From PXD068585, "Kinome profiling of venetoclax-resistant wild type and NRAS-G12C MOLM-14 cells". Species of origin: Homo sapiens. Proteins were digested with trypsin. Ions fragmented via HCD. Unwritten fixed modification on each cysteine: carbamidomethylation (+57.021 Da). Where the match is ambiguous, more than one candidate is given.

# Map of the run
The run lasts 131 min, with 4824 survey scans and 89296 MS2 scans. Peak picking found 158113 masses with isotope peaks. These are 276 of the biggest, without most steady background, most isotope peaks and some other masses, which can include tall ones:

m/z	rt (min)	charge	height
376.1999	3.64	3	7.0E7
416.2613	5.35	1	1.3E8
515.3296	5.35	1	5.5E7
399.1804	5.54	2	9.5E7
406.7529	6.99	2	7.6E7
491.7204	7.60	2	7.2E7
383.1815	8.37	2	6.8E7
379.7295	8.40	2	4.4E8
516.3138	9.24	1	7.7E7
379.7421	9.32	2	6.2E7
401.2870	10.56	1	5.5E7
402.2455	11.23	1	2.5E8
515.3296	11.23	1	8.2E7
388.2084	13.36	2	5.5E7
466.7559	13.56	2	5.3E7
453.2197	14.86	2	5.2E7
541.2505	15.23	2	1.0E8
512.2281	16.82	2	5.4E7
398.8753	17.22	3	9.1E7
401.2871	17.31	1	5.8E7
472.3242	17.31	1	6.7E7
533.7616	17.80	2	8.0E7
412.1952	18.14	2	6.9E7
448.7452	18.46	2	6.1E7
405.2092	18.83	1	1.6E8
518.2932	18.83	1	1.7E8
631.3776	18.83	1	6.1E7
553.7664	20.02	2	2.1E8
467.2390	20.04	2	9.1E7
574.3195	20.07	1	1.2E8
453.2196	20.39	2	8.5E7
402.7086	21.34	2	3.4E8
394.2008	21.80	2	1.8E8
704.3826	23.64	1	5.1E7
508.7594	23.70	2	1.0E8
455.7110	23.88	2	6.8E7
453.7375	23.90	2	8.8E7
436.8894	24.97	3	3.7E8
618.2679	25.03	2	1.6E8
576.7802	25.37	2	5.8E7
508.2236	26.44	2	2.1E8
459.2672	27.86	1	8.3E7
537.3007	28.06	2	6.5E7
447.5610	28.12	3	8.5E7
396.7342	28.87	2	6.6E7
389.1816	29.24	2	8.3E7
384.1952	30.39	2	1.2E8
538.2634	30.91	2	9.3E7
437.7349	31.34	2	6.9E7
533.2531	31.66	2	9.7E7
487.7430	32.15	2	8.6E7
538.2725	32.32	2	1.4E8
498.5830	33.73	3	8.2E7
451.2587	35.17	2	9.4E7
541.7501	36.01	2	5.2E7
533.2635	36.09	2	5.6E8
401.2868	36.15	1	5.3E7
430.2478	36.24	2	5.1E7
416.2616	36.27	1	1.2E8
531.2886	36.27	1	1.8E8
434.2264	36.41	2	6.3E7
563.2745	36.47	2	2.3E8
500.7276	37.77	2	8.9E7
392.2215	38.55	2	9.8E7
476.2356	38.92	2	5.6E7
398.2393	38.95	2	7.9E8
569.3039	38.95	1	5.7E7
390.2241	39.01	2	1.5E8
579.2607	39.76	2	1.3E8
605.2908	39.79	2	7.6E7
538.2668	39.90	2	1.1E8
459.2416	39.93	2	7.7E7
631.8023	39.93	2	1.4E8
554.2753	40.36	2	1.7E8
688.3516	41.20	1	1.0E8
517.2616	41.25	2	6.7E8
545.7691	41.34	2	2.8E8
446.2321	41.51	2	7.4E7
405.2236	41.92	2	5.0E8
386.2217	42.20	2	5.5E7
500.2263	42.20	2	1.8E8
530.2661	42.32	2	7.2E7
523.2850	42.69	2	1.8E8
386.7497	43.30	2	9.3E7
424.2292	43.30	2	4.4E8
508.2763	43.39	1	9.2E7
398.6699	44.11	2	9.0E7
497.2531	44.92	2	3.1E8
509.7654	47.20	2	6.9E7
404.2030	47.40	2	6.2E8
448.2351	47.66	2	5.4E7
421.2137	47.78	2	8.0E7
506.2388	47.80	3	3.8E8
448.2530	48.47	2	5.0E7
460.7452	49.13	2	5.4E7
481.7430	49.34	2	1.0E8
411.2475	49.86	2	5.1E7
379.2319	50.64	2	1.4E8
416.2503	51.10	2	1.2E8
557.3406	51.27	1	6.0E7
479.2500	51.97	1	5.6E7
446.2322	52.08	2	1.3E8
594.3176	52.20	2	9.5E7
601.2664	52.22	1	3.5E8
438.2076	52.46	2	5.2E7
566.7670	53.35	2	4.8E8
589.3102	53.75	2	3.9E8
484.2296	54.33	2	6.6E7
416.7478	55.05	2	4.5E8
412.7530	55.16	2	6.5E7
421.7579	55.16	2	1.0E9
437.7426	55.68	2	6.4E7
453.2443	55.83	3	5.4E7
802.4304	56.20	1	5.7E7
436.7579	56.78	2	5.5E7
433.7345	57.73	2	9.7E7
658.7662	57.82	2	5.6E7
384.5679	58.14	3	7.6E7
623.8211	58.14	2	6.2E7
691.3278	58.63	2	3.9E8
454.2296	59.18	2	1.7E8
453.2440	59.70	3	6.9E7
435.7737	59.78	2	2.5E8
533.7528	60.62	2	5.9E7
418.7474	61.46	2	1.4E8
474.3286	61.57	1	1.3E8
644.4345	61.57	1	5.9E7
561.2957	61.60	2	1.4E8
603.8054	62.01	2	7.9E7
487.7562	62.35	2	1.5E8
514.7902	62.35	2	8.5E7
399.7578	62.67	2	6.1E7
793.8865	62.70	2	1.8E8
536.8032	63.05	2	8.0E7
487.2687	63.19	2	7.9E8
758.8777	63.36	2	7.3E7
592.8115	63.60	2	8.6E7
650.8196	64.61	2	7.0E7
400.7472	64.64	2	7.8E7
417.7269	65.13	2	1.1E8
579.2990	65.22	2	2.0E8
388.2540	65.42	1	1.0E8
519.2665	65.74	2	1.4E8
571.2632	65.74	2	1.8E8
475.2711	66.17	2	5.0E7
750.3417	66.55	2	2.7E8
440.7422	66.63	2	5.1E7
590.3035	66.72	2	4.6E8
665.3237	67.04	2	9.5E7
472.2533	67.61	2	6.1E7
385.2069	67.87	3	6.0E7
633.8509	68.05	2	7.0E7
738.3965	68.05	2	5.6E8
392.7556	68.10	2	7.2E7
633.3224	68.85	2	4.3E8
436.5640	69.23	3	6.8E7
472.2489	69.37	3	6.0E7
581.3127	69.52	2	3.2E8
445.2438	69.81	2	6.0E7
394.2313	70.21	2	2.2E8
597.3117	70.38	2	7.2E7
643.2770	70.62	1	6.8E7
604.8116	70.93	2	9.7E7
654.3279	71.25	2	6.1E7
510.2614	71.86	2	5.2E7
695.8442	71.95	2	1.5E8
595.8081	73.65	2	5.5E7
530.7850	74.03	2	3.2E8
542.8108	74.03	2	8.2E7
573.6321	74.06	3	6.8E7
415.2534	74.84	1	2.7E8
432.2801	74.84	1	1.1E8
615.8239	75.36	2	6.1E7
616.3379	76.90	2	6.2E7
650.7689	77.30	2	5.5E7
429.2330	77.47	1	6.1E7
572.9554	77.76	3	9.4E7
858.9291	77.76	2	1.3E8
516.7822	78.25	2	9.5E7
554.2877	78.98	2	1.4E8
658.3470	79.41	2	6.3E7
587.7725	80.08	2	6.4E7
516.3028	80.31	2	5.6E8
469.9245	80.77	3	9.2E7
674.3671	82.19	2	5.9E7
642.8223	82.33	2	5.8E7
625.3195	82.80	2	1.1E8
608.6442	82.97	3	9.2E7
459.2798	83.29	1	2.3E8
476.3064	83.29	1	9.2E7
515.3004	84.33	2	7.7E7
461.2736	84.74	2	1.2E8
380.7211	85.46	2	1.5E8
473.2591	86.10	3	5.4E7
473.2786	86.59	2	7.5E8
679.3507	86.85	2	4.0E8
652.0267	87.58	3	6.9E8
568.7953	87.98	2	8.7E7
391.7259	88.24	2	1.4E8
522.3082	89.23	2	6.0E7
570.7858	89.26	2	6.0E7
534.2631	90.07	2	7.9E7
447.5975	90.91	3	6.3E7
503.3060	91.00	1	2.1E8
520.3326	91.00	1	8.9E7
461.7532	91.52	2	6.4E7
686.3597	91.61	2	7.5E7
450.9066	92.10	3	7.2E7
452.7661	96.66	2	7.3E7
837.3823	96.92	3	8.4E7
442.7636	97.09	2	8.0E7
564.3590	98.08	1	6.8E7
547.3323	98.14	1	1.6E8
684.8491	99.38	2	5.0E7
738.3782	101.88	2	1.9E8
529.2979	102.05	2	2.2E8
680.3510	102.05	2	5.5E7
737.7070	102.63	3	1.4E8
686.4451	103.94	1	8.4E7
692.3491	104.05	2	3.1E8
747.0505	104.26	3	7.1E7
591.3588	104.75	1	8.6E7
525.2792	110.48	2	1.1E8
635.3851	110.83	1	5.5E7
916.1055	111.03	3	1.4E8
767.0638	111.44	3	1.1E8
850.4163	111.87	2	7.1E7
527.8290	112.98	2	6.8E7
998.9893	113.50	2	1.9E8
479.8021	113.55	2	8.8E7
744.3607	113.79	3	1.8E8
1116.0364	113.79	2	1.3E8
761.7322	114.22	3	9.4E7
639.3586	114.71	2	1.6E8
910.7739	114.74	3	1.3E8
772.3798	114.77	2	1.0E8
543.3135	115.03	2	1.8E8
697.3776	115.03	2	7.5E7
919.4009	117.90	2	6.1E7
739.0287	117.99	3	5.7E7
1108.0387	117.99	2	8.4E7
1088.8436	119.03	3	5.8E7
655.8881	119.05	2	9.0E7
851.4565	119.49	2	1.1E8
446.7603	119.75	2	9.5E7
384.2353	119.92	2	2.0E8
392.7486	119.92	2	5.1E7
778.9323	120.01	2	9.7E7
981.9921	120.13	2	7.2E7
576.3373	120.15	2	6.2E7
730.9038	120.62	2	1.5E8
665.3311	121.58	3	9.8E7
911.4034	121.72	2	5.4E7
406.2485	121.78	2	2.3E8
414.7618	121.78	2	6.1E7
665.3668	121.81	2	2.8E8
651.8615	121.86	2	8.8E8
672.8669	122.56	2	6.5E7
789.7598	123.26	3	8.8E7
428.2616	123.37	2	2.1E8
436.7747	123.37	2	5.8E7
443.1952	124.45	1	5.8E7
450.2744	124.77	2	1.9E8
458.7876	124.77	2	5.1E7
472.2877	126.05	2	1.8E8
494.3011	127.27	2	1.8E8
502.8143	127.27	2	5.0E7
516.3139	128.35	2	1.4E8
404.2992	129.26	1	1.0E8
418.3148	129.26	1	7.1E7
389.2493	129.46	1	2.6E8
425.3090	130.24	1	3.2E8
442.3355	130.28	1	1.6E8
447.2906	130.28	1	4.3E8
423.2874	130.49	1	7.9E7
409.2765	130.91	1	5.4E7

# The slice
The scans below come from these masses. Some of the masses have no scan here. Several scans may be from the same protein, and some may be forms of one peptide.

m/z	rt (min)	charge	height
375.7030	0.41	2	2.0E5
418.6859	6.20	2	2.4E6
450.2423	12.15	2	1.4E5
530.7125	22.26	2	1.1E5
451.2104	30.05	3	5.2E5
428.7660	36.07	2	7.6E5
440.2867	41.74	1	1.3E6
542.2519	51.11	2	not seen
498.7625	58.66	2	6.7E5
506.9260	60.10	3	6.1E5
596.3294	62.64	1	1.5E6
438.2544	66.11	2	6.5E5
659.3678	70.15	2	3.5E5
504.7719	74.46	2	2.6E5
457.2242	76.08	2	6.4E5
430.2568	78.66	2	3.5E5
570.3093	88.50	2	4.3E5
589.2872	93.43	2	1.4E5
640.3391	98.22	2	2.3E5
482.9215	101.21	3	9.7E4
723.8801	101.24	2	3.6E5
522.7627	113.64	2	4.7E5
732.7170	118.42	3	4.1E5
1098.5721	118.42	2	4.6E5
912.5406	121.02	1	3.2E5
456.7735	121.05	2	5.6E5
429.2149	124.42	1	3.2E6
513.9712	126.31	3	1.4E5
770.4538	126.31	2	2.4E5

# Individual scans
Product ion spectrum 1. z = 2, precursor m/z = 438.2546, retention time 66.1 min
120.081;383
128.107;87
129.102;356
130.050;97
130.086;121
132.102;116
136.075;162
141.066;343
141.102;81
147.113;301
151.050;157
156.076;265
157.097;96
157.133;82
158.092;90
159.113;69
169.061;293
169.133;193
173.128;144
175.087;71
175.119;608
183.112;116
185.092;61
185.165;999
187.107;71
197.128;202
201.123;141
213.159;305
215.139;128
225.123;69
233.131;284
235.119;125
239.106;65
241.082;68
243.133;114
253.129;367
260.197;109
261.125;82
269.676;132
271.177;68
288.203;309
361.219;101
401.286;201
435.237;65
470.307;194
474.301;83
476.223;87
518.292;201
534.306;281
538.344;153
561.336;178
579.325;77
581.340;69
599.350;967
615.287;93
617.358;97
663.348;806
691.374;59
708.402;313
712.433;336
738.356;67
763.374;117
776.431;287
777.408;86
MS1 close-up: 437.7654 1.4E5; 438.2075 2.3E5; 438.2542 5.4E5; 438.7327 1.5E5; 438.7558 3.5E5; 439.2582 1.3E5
Peak annotations: y1 at 175.12, y2 at 288.20, y3 at 435.24, y4 at 534.31, y5 at 663.35, y6 at 776.43, b2 at 213.16, y1-17 at 158.09, y2-17 at 271.18, y4-64 at 470.31, y5-64 at 599.35, y6-64 at 712.43, a2 at 185.17
Call: VLEVM[+15.9949]LR
Reliability: firm, 99%
Other possibilities: none found
Source protein: TELO2-interacting protein 1 homolog (TTI1, O43156)

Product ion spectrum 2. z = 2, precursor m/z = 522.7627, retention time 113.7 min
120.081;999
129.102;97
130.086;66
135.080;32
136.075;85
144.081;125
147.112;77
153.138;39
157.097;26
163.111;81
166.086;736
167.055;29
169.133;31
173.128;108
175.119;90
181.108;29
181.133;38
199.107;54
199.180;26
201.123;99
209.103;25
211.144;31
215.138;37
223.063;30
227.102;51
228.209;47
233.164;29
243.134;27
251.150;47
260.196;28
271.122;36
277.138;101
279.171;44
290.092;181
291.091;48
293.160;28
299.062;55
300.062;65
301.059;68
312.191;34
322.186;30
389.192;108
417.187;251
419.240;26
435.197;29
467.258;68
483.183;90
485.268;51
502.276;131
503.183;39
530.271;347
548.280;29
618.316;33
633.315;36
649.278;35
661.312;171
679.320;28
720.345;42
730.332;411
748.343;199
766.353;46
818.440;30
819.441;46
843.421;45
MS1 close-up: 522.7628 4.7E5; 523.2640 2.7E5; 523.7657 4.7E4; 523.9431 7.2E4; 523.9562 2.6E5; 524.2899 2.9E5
Peak annotations: y1 at 166.09, y2 at 279.17, b2 at 227.10, b4 at 435.20, b5 at 548.28, b6 at 679.32, b7 at 766.35, b4-18 at 417.19, b5-18 at 530.27, b6-18 at 661.31, b7-18 at 748.34, a2 at 199.11, int SL-28 at 173.13, int AH-28 at 181.11, int SL at 201.12, int AH at 209.10, int HL at 251.15, int AHL at 322.19, int PAHL at 419.24, F immonium at 120.08
Call: EPAHLMSLF
Reliability: firm, 99%
Other possibilities: none found
Source protein: Gelsolin (GSN, P06396)

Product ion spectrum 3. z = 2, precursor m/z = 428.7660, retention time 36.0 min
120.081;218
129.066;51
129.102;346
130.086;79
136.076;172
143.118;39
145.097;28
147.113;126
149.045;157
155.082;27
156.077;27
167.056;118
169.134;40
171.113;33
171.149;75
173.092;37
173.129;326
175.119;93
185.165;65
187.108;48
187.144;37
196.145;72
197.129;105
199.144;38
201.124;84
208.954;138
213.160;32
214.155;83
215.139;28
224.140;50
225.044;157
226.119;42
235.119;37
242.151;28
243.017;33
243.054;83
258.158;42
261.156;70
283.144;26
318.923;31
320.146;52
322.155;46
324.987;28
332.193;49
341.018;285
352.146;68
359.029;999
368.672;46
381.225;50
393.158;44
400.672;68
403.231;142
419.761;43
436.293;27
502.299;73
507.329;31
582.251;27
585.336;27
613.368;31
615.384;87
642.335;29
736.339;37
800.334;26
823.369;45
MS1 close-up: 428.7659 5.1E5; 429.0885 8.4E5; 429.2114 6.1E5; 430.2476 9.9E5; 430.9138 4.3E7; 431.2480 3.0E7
Peak annotations: y1 at 147.11, y2 at 261.16, y3 at 332.19, y4 at 403.23, y5 at 502.30, y6 at 615.38, b2 at 242.15, y1-18 at 129.10, y1-17 at 130.09, b2-18 at 224.14, b4-18 at 436.29, b5-18 at 507.33, a2 at 214.16, precursor-18^2+ at 419.76
Call: QILVAANK
Reliability: firm, 99%
Other possibilities: none found
Source protein: EKC/KEOPS complex subunit TPRKB (TPRKB, Q9Y3C4)

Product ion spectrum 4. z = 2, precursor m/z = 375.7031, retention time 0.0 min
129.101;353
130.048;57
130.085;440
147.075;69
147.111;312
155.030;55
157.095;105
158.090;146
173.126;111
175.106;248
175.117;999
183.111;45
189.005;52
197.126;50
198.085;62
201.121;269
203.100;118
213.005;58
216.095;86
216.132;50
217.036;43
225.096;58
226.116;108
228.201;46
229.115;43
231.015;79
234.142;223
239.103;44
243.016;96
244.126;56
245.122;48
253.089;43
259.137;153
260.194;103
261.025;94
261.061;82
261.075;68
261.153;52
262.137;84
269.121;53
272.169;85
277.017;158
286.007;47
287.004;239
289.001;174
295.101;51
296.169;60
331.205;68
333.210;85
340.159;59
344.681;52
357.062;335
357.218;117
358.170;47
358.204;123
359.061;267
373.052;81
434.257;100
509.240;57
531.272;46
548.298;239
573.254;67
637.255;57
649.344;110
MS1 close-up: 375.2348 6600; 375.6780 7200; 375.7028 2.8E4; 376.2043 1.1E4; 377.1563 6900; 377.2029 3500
Peak annotations: y1 at 147.11, y2 at 234.14, y3 at 333.21, y4 at 434.26, y5 at 548.30, y6 at 649.34, b2 at 203.10, y1-18 at 129.10, y1-17 at 130.09, y2-18 at 216.13, y5-17 at 531.27, a2 at 175.11
Call: TTNTVSK
Reliability: good, 95%
Other possibilities: none found
Source protein: Protein kinase C beta type (PRKCB, P05771)

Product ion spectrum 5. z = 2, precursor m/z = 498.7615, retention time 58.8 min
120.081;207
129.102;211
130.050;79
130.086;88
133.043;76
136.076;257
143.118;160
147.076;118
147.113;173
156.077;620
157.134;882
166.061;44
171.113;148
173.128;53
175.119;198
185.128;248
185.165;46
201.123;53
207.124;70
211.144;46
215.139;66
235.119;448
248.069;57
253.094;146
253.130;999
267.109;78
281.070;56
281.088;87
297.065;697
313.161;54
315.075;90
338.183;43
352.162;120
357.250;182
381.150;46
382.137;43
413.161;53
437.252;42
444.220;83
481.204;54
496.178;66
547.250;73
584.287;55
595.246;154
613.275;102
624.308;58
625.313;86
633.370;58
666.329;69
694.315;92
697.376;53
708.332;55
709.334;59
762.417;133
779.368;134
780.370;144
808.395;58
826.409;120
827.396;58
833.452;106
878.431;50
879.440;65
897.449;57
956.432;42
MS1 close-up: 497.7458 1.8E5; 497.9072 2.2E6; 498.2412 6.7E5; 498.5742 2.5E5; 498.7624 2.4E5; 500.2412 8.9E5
Peak annotations: y1 at 175.12, y2 at 338.18, y3 at 437.25, y4 at 584.29, y5 at 697.38, y6 at 826.41, y7 at 897.45, b2 at 171.11, y5-64 at 633.37, y6-64 at 762.42, y7-64 at 833.45, y7-18 at 879.44, a2 at 143.12, Y immonium at 136.08
Call: VAELM[+15.9949]VYR
Reliability: good, 90%
Other possibilities: none found
Source protein: TELO2-interacting protein 1 homolog (TTI1, O43156)

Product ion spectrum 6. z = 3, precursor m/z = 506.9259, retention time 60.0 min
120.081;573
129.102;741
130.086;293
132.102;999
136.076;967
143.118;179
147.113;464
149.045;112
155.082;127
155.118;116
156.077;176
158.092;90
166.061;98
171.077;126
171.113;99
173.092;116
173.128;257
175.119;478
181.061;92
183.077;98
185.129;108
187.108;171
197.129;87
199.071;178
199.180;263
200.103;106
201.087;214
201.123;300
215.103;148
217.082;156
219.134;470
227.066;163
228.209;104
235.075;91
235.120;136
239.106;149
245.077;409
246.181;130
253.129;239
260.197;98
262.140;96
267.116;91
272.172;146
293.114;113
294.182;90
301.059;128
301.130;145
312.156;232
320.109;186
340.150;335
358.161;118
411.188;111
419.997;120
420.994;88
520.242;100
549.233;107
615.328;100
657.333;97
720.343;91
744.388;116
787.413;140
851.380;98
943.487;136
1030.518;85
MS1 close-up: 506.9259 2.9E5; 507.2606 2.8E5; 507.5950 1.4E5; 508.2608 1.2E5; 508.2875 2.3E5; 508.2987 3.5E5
Peak annotations: no ion series assigned
Call: unidentified

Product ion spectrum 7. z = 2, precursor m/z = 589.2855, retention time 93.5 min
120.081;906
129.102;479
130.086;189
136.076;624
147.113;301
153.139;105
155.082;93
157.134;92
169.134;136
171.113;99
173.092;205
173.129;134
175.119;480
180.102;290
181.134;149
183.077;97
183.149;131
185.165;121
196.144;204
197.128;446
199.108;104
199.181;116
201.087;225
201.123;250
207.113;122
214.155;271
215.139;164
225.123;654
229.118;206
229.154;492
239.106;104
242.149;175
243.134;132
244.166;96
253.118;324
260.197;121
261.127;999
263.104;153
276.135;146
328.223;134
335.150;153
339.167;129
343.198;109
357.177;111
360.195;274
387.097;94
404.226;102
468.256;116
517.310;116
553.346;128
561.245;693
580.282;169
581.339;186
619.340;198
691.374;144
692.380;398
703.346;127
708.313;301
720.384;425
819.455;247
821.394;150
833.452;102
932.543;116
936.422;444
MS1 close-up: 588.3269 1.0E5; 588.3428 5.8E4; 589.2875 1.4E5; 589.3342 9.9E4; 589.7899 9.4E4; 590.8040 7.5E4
Peak annotations: y1 at 175.12, y2 at 335.15, y4 at 561.25, y5 at 708.31, y6 at 821.39, y7 at 936.42, b2 at 242.15, b3 at 357.18, b2-17 at 225.12, b3-18 at 339.17, a2 at 214.16, precursor-18^2+ at 580.28, F immonium at 120.08
Call: QLDLFPECR
Reliability: firm, 99%
Other possibilities: none found
Source protein: EKC/KEOPS complex subunit TPRKB (TPRKB, Q9Y3C4)

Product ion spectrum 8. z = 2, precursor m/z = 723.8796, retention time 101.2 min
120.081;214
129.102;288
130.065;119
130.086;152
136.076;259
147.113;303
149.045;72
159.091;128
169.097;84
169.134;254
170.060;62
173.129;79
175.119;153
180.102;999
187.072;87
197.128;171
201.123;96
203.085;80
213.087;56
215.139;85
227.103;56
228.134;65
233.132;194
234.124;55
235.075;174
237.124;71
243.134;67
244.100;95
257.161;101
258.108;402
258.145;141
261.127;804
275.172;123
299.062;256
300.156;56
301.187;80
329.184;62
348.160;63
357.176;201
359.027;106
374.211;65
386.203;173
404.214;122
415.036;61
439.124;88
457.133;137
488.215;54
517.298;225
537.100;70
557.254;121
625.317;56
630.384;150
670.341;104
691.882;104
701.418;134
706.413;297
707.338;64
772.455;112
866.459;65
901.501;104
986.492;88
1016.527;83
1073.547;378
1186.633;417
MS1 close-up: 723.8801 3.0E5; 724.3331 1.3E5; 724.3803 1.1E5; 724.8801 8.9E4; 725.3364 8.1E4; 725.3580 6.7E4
Peak annotations: y1 at 147.11, y2 at 275.17, y3 at 404.21, y4 at 517.30, y5 at 630.38, y6 at 701.42, y7 at 772.46, y8 at 901.50, y9 at 1016.53, y10 at 1073.55, y11 at 1186.63, b2 at 261.13, b3 at 374.21, y1-18 at 129.10, y1-17 at 130.09, y2-18 at 257.16, y2-17 at 258.15, y3-18 at 386.20, b2-64 at 197.13, b9-64 at 866.46, a2 at 233.13, precursor-64^2+ at 691.88
Call: IM[+15.9949]LGDEAALLEQK
Reliability: firm, 99%
Other possibilities: none found
Source protein: Nuclear pore complex protein Nup85 (NUP85, Q9BW27)

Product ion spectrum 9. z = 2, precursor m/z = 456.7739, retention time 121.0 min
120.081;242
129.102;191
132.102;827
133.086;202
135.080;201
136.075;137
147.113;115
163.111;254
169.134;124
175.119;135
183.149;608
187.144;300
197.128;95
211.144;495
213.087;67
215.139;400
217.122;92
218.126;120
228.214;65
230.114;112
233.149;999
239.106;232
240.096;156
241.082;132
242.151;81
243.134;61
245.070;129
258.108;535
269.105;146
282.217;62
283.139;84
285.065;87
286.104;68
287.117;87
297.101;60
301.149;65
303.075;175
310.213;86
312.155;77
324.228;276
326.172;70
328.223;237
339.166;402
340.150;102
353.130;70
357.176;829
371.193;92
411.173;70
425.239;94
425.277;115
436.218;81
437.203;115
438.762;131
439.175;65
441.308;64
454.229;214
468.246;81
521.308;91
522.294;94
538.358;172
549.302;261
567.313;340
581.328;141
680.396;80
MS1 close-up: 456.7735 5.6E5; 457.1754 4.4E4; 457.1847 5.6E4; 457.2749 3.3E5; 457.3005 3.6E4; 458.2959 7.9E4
Peak annotations: y1 at 132.10, y2 at 233.15, b2 at 258.11, b3 at 357.18, b5 at 567.31, b6 at 680.40, y2-18 at 215.14, y3-18 at 328.22, y4-18 at 425.28, y5-18 at 538.36, b2-18 at 240.10, b2-17 at 241.08, b3-18 at 339.17, b3-17 at 340.15, b5-18 at 549.30, a2 at 230.11, int LP-28 at 183.15, int LP at 211.14, int VLP at 310.21, int LPL at 324.23
Call: QEVLPLTL
Reliability: good, 90%
Other possibilities: QEVPLLTL, speculative, 10%
Source protein: Eukaryotic translation initiation factor 4 gamma 3 (EIF4G3, O43432)

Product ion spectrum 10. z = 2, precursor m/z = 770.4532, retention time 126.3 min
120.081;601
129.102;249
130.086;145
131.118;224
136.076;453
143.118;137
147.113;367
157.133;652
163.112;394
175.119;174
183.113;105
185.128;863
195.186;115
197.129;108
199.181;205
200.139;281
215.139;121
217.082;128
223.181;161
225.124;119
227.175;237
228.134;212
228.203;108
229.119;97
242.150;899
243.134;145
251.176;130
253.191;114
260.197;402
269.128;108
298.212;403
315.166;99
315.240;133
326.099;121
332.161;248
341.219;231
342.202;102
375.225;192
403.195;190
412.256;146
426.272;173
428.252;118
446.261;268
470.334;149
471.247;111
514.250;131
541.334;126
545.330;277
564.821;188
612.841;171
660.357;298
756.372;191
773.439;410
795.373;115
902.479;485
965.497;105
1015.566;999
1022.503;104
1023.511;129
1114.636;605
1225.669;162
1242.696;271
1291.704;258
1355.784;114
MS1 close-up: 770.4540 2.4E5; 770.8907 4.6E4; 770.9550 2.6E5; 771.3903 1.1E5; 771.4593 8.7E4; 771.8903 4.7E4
Peak annotations: y1 at 147.11, y2 at 260.20, y3 at 375.23, y4 at 446.26, y5 at 545.33, y6 at 660.36, y7 at 773.44, y8 at 902.48, y9 at 1015.57, y10 at 1114.64, y11 at 1242.70, y12 at 1355.78, b2 at 185.13, b3 at 298.21, b4 at 426.27, y1-18 at 129.10, y1-17 at 130.09, y4-18 at 428.25, y11-17 at 1225.67, y11-18^2+ at 612.84, a2 at 157.13, int LI-28 at 199.18, int QV-28 at 200.14, int LE-28 at 215.14, int LE-18 at 225.12, int LI at 227.18, int QV at 228.13, int LD at 229.12, int IQ at 242.15, int LE at 243.13, int IQV at 341.22, int VLE at 342.20, int LELD at 471.25
Call: ALIQVLELDVADIK
Reliability: firm, 99%
Other possibilities: none found
Source protein: TELO2-interacting protein 1 homolog (TTI1, O43156)

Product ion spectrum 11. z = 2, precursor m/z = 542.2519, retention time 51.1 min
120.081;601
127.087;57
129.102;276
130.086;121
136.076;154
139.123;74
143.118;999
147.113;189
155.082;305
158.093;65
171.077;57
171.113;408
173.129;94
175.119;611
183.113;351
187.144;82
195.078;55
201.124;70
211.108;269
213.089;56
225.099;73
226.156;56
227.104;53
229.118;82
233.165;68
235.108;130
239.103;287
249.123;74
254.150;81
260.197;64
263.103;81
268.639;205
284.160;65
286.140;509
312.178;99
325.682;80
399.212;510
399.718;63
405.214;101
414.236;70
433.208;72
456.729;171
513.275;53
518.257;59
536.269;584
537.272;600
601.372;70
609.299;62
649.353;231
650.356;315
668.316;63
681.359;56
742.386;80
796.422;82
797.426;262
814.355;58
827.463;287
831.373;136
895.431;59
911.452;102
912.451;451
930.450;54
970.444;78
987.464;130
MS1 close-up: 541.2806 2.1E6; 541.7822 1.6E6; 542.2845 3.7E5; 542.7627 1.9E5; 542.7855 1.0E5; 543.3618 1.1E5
Peak annotations: no ion series assigned
Call: no reliable match
Seems to contain ions of: GLDFLHSHR (2+), giving b2 at 171.11, y1 at 175.12, b3 at 286.14, y2 at 312.18, y3 at 399.21, b4 at 433.21, y4 at 536.27, y5 at 649.35, y6 at 796.42, y7 at 911.45

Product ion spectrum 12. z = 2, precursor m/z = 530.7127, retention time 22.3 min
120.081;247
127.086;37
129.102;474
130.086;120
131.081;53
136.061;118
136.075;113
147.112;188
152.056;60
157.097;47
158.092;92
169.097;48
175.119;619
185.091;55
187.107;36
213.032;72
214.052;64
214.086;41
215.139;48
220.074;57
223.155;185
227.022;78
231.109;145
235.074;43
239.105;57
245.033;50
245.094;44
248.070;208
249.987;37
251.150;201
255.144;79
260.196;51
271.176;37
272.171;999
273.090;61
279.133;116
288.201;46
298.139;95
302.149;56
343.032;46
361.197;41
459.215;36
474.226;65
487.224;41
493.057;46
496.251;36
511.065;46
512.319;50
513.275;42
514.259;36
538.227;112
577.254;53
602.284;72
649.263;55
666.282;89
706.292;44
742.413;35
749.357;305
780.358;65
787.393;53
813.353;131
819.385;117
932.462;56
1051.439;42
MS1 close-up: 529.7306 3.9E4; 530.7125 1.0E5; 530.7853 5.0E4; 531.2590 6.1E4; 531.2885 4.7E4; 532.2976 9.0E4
Peak annotations: y1 at 175.12, y4 at 538.23, y5 at 666.28, y6 at 813.35, b2 at 248.07, y1-17 at 158.09, y4-64 at 474.23, y5-64 at 602.28, y5-17 at 649.26, y6-64 at 749.36, a2 at 220.07, F immonium at 120.08
Call: SCFQTM[+15.9949]DR
Reliability: firm, 99%
Other possibilities: none found
Source protein: Protein kinase C beta type (PRKCB, P05771)

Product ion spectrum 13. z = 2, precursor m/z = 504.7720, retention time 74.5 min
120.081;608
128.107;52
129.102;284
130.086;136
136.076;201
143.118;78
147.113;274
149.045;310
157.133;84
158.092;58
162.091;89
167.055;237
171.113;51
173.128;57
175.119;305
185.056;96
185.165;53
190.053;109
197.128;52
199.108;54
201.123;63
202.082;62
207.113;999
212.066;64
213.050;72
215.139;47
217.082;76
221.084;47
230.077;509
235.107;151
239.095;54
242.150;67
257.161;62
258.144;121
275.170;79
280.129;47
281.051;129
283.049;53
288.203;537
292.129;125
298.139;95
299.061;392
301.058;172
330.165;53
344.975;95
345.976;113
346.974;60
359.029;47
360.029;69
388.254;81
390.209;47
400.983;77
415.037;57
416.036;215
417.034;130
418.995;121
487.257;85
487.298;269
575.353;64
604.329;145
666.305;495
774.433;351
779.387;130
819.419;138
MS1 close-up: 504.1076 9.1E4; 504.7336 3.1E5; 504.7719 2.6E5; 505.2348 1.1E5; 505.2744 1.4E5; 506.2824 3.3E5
Peak annotations: y1 at 147.11, y2 at 275.17, y3 at 388.25, y5 at 604.33, y7 at 774.43, b2 at 235.11, b3 at 292.13, y1-18 at 129.10, y1-17 at 130.09, y2-18 at 257.16, y2-17 at 258.14, a2 at 207.11, int ISE at 330.17, F immonium at 120.08
Call: SFGISELQK
Reliability: firm, 99%
Other possibilities: none found
Source protein: Protein kinase C beta type (PRKCB, P05771)

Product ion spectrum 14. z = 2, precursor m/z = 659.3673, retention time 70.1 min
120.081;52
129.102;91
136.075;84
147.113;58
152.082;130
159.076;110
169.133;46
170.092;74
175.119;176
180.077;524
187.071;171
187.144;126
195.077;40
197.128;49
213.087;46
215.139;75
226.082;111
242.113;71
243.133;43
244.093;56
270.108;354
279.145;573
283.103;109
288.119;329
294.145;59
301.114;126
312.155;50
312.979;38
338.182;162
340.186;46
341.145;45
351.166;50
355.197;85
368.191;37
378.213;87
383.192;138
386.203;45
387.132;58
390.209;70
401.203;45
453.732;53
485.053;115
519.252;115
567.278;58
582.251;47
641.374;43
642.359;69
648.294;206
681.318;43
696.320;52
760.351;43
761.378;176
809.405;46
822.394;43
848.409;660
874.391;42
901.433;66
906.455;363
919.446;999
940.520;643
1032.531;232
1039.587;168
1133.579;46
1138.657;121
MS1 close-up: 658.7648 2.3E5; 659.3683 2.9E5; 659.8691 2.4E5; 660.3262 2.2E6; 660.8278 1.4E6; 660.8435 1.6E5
Peak annotations: y1 at 175.12, y8 at 940.52, y9 at 1039.59, y10 at 1138.66, b1 at 180.08, b2 at 279.15, b3 at 378.21, b6-17^2+ at 351.17, a1 at 152.08, int PNE at 341.15
Call: [+42.0106]-HVVPNEVVVQR
Reliability: speculative, 35%
Other possibilities: none found
Source protein: Gelsolin (GSN, P06396), if the peptide is right

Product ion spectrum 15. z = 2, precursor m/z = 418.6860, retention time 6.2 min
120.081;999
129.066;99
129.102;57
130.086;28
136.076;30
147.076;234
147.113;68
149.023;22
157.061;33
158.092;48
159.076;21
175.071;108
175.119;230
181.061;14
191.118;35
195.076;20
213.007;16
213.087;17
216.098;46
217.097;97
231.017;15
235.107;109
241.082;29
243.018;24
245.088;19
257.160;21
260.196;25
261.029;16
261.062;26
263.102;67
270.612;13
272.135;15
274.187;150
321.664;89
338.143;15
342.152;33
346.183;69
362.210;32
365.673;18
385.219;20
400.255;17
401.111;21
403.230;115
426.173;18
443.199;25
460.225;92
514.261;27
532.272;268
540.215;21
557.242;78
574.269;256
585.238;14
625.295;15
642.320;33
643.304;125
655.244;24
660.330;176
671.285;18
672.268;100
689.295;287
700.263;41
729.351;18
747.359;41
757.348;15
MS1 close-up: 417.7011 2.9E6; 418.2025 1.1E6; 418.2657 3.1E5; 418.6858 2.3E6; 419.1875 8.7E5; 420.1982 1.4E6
Peak annotations: y1 at 175.12, y3 at 346.18, y4 at 460.23, y5 at 574.27, y6 at 689.30, b2 at 263.10, y1-17 at 158.09, y2-17 at 272.14, y4-17 at 443.20, y5-17 at 557.24, y6-18 at 671.29, y6-17 at 672.27, a2 at 235.11, F immonium at 120.08
Call: FDNNGNR
Reliability: firm, 99%
Other possibilities: none found
Source protein: Protein kinase C beta type (PRKCB, P05771)

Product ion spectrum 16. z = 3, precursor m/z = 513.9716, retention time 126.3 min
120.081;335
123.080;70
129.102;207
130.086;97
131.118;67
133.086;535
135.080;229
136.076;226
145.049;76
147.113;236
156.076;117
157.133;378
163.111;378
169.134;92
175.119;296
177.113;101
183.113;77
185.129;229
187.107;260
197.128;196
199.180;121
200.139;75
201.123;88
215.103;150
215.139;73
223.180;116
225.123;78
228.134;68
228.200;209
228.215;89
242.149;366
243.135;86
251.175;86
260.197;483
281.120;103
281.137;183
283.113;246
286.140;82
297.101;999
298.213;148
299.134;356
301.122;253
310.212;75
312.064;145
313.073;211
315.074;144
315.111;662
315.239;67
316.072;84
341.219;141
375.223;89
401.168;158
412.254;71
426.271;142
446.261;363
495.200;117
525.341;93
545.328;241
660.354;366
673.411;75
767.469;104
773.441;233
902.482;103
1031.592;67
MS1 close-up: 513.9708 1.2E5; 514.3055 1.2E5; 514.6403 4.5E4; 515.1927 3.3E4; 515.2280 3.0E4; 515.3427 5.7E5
Same neutral mass as scan 10, in a different charge state and at about the same time. Shared peaks include scan 10's y1, y2, y3, y4, y5, y6, y7 and y8.
Peak annotations: y1 at 147.11, y2 at 260.20, y3 at 375.22, y4 at 446.26, y5 at 545.33, y6 at 660.35, y7 at 773.44, y8 at 902.48, b2 at 185.13, b3 at 298.21, b4 at 426.27, b5 at 525.34, b7 at 767.47, y1-18 at 129.10, y1-17 at 130.09, a2 at 157.13, int DVA at 286.14, int IQV at 341.22, int DVAD at 401.17
Call: ALIQVLELDVADIK
Reliability: firm, 99%
Other possibilities: none found
Source protein: TELO2-interacting protein 1 homolog (TTI1, O43156)

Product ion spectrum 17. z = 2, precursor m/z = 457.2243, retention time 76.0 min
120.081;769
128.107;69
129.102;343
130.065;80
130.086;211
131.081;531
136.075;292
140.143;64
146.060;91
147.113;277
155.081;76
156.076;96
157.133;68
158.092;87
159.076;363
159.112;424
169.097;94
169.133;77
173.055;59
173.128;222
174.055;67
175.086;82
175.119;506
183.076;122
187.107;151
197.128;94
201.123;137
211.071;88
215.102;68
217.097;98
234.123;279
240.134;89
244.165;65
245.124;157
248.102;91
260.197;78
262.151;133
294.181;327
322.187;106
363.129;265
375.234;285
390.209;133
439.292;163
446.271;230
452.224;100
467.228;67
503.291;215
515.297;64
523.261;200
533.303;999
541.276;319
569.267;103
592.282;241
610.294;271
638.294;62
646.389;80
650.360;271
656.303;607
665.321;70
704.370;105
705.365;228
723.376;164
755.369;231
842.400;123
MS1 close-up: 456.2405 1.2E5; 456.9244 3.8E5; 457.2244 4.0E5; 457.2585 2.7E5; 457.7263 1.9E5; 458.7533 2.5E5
Peak annotations: y1 at 147.11, y2 at 294.18, y4 at 541.28, y5 at 656.30, y6 at 755.37, y7 at 842.40, b2 at 159.08, y1-18 at 129.10, y1-17 at 130.09, y3-17 at 467.23, y4-18 at 523.26, y5-18 at 638.29, b3-18 at 240.13, a2 at 131.08, int DGW[+3.9949] at 363.13, F immonium at 120.08
Call: ASVDGW[+3.9949]FK
Reliability: good, 90%
Other possibilities: none found
Source protein: Protein kinase C beta type (PRKCB, P05771)

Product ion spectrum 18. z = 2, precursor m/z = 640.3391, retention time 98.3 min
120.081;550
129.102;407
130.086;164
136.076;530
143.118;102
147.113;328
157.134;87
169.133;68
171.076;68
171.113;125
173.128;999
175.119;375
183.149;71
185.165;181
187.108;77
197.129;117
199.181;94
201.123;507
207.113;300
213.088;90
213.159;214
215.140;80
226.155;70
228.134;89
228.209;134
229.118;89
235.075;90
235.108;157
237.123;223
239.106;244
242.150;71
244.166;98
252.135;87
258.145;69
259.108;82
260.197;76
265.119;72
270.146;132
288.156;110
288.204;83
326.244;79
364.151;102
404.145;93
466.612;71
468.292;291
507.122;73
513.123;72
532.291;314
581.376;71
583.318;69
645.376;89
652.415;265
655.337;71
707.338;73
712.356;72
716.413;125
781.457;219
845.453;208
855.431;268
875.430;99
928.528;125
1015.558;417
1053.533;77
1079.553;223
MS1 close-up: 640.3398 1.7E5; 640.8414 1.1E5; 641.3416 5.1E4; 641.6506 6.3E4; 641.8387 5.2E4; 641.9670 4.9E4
Peak annotations: y1 at 175.12, y4 at 532.29, y5 at 645.38, y6 at 716.41, y9 at 1079.55, b2 at 201.12, b3 at 288.16, y4-64 at 468.29, y5-64 at 581.38, y6-64 at 652.42, y7-64 at 781.46, y8-64 at 928.53, y9-64 at 1015.56, b3-18 at 270.15, a2 at 173.13, int SFE at 364.15, F immonium at 120.08
Call: TVSFEALPIM[+15.9949]R
Reliability: firm, 99%
Other possibilities: none found
Source protein: Serine/threonine-protein phosphatase 6 regulatory ankyrin repeat subunit A (ANKRD28, O15084)

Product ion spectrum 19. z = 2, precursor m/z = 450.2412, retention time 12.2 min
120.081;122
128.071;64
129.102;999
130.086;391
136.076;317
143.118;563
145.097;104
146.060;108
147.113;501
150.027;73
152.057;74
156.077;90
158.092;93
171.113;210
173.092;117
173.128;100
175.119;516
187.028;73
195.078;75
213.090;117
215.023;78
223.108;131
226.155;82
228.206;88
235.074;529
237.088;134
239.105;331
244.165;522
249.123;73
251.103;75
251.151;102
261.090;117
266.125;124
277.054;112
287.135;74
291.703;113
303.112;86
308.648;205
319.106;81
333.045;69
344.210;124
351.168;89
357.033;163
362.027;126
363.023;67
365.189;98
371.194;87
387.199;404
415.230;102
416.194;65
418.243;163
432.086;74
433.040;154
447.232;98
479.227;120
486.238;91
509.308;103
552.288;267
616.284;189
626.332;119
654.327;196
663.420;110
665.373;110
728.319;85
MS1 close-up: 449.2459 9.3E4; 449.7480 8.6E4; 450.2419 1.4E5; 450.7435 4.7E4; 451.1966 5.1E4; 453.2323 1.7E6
Peak annotations: y1 at 147.11, y3 at 351.17, y4 at 479.23, y5 at 616.28, y5^2+ at 308.65, y6^2+ at 365.19, b2 at 171.11, y1-18 at 129.10, y1-17 at 130.09, y4-64 at 415.23, y5-64 at 552.29, y6-64 at 665.37, a2 at 143.12, precursor-64^2+ at 418.24
Call: GLIHQGM[+15.9949]K
Reliability: firm, 99%
Other possibilities: none found
Source protein: Protein kinase C beta type (PRKCB, P05771) (or a close relative)

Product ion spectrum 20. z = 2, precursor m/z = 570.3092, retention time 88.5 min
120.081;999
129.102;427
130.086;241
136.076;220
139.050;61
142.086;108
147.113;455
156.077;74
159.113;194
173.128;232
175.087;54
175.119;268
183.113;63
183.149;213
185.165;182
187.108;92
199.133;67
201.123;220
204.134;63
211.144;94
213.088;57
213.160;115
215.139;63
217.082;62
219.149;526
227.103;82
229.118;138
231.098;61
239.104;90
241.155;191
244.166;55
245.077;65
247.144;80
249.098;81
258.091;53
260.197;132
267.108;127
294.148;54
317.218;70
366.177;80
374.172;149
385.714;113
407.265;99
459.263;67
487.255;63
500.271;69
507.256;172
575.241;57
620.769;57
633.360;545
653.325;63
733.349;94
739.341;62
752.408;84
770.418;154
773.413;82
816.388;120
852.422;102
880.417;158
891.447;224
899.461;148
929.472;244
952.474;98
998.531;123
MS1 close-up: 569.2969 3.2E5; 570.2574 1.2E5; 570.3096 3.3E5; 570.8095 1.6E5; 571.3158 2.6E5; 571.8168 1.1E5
Peak annotations: y1 at 147.11, y2 at 260.20, y3 at 407.27, y5 at 633.36, y6 at 770.42, y6^2+ at 385.71, y7 at 899.46, y8 at 998.53, b1 at 142.09, b2 at 241.16, b4 at 507.26, b6 at 733.35, b7 at 880.42, y1-18 at 129.10, y1-17 at 130.09, y6-18 at 752.41, a2 at 213.16, a7 at 852.42, int VE-28 at 201.12, int PE at 227.10, int VE at 229.12, int EH-18 at 249.10, int EH at 267.11, int VEH at 366.18, int PEF at 374.17, int PEFL at 487.26, F immonium at 120.08
Call: [+42.0106]-VVEHPEFLK
Reliability: firm, 99%
Other possibilities: none found
Source protein: Gelsolin (GSN, P06396)

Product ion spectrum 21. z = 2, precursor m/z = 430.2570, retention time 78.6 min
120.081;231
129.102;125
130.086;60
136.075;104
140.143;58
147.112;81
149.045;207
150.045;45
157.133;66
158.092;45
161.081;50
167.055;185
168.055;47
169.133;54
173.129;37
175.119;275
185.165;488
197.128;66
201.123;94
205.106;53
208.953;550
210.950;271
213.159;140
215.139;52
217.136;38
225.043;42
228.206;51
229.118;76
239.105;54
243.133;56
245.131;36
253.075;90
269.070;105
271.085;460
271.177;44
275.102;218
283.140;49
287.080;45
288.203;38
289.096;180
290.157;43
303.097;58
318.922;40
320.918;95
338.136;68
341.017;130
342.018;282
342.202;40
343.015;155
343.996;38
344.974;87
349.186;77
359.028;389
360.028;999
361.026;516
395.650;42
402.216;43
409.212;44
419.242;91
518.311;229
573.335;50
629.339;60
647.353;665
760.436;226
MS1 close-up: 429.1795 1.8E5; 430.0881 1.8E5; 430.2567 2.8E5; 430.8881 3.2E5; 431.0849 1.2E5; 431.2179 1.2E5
Relative to scan 1, the neutral mass is about 16.00 Da lighter. The peaks in common include scan 1's b2, y1 and y2. Moved by the same mass: that scan's y3 to 419.24, y4 to 518.31, y5 to 647.35, y6 to 760.44.
Peak annotations: y1 at 175.12, y2 at 288.20, y3 at 419.24, y4 at 518.31, y5 at 647.35, y6 at 760.44, b2 at 213.16, b3 at 342.20, y1-17 at 158.09, y2-17 at 271.18, y3-17 at 402.22, y5-18 at 629.34, a2 at 185.17
Call: VLEVMLR
Reliability: firm, 99%
Other possibilities: none found
Source protein: TELO2-interacting protein 1 homolog (TTI1, O43156)

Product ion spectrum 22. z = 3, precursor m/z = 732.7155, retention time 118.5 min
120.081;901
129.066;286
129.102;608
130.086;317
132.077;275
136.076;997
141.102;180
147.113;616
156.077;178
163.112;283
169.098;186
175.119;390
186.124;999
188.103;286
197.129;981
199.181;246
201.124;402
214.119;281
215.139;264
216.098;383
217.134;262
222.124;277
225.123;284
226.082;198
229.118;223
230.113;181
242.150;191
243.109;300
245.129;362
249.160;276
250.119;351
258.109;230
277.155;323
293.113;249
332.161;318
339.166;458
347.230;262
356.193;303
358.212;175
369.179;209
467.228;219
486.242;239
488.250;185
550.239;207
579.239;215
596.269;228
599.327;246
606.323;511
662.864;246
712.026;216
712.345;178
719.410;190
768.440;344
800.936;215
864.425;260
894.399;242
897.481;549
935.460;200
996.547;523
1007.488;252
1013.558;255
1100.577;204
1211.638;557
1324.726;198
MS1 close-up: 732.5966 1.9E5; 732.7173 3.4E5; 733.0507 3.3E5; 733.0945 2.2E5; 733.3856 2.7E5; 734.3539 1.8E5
Peak annotations: y1 at 147.11, y3 at 347.23, y7 at 768.44, y8 at 897.48, y9 at 996.55, y11 at 1211.64, y11^2+ at 606.32, y12 at 1324.73, y12^2+ at 662.86, y13^2+ at 719.41, y14^2+ at 800.94, b2 at 225.12, b3 at 339.17, b4 at 467.23, b5 at 596.27, y1-18 at 129.10, y1-17 at 130.09, y4-17^2+ at 215.14, b5-17 at 579.24, a2 at 197.13, int INQ at 356.19, Y immonium at 136.08
Call: [-17.0265]-QINQEYLISQVEGHQVSLK
Reliability: firm, 99%
Other possibilities: none found
Source protein: EKC/KEOPS complex subunit TPRKB (TPRKB, Q9Y3C4)

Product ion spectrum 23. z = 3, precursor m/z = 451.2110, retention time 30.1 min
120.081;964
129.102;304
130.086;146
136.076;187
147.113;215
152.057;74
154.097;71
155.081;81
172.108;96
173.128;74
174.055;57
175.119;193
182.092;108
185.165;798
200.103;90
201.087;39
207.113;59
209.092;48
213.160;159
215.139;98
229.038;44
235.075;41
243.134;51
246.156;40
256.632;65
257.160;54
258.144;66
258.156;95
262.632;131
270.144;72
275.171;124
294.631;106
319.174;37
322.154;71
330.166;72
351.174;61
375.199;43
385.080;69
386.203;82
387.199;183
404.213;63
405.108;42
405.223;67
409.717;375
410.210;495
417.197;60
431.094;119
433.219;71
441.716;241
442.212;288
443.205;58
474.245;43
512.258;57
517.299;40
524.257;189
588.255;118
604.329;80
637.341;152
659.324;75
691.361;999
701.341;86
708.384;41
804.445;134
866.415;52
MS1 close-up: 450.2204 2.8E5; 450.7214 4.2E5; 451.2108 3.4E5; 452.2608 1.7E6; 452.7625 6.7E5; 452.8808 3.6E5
Peak annotations: y1 at 175.12, y3 at 319.17, y5 at 433.22, b3 at 330.17, b5 at 588.26, b6 at 701.34
Call: DITEEIMSGGGSR
Reliability: good, 90%
Other possibilities: none found
Source protein: Eukaryotic translation initiation factor 4 gamma 3 (EIF4G3, O43432)

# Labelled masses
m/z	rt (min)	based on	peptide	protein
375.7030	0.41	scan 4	TTNTVSK	PRKCB
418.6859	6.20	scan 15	FDNNGNR	PRKCB
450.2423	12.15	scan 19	GLIHQGM[+15.9949]K	PRKCB (or a close relative)
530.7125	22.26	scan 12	SCFQTM[+15.9949]DR	PRKCB
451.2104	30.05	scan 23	DITEEIMSGGGSR	EIF4G3
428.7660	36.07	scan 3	QILVAANK	TPRKB
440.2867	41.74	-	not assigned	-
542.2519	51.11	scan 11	not assigned	-
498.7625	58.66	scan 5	VAELM[+15.9949]VYR	TTI1
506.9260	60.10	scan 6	not assigned	-
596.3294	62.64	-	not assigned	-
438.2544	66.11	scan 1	VLEVM[+15.9949]LR	TTI1
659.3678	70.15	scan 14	[+42.0106]-HVVPNEVVVQR (only a guess)	GSN, if the peptide is right
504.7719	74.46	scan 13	SFGISELQK	PRKCB
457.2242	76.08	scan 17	ASVDGW[+3.9949]FK	PRKCB
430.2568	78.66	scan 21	VLEVMLR	TTI1
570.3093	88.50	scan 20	[+42.0106]-VVEHPEFLK	GSN
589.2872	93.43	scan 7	QLDLFPECR	TPRKB
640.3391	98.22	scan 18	TVSFEALPIM[+15.9949]R	ANKRD28
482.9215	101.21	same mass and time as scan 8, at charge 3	IM[+15.9949]LGDEAALLEQK	NUP85
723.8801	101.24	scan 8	IM[+15.9949]LGDEAALLEQK	NUP85
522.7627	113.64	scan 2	EPAHLMSLF	GSN
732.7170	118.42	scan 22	[-17.0265]-QINQEYLISQVEGHQVSLK	TPRKB
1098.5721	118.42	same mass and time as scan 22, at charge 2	[-17.0265]-QINQEYLISQVEGHQVSLK	TPRKB
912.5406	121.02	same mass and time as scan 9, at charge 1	QEVLPLTL	EIF4G3
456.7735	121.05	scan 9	QEVLPLTL	EIF4G3
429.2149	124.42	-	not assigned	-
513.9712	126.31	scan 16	ALIQVLELDVADIK	TTI1
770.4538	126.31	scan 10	ALIQVLELDVADIK	TTI1

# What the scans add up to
- Scans 1, 5, 10, 16 and 21: 3 peptides of TELO2-interacting protein 1 homolog (TTI1, O43156). These scans cover residues 268-275, 431-444 and 718-724 of its 1089 residues.
- Scans 2 and 20: 2 peptides of Gelsolin (GSN, P06396). These scans cover residues 53-61 and 531-539 of its 782 residues. Scan 14 may belong here too.
- Scans 3, 7 and 22: 3 peptides of EKC/KEOPS complex subunit TPRKB (TPRKB, Q9Y3C4). These scans cover residues 6-14, 53-60 and 116-134 of its 175 residues.
- Scans 4, 12, 13, 15, 17 and 19: 6 peptides of Protein kinase C beta type (PRKCB, P05771). These scans cover residues 124-131, 260-276, 321-334 and 408-415 of its 671 residues. 1 of the peptides could also come from a close relative.
- Scans 9 and 23: 2 peptides of Eukaryotic translation initiation factor 4 gamma 3 (EIF4G3, O43432). These scans cover residues 153-165 and 378-385 of its 1585 residues.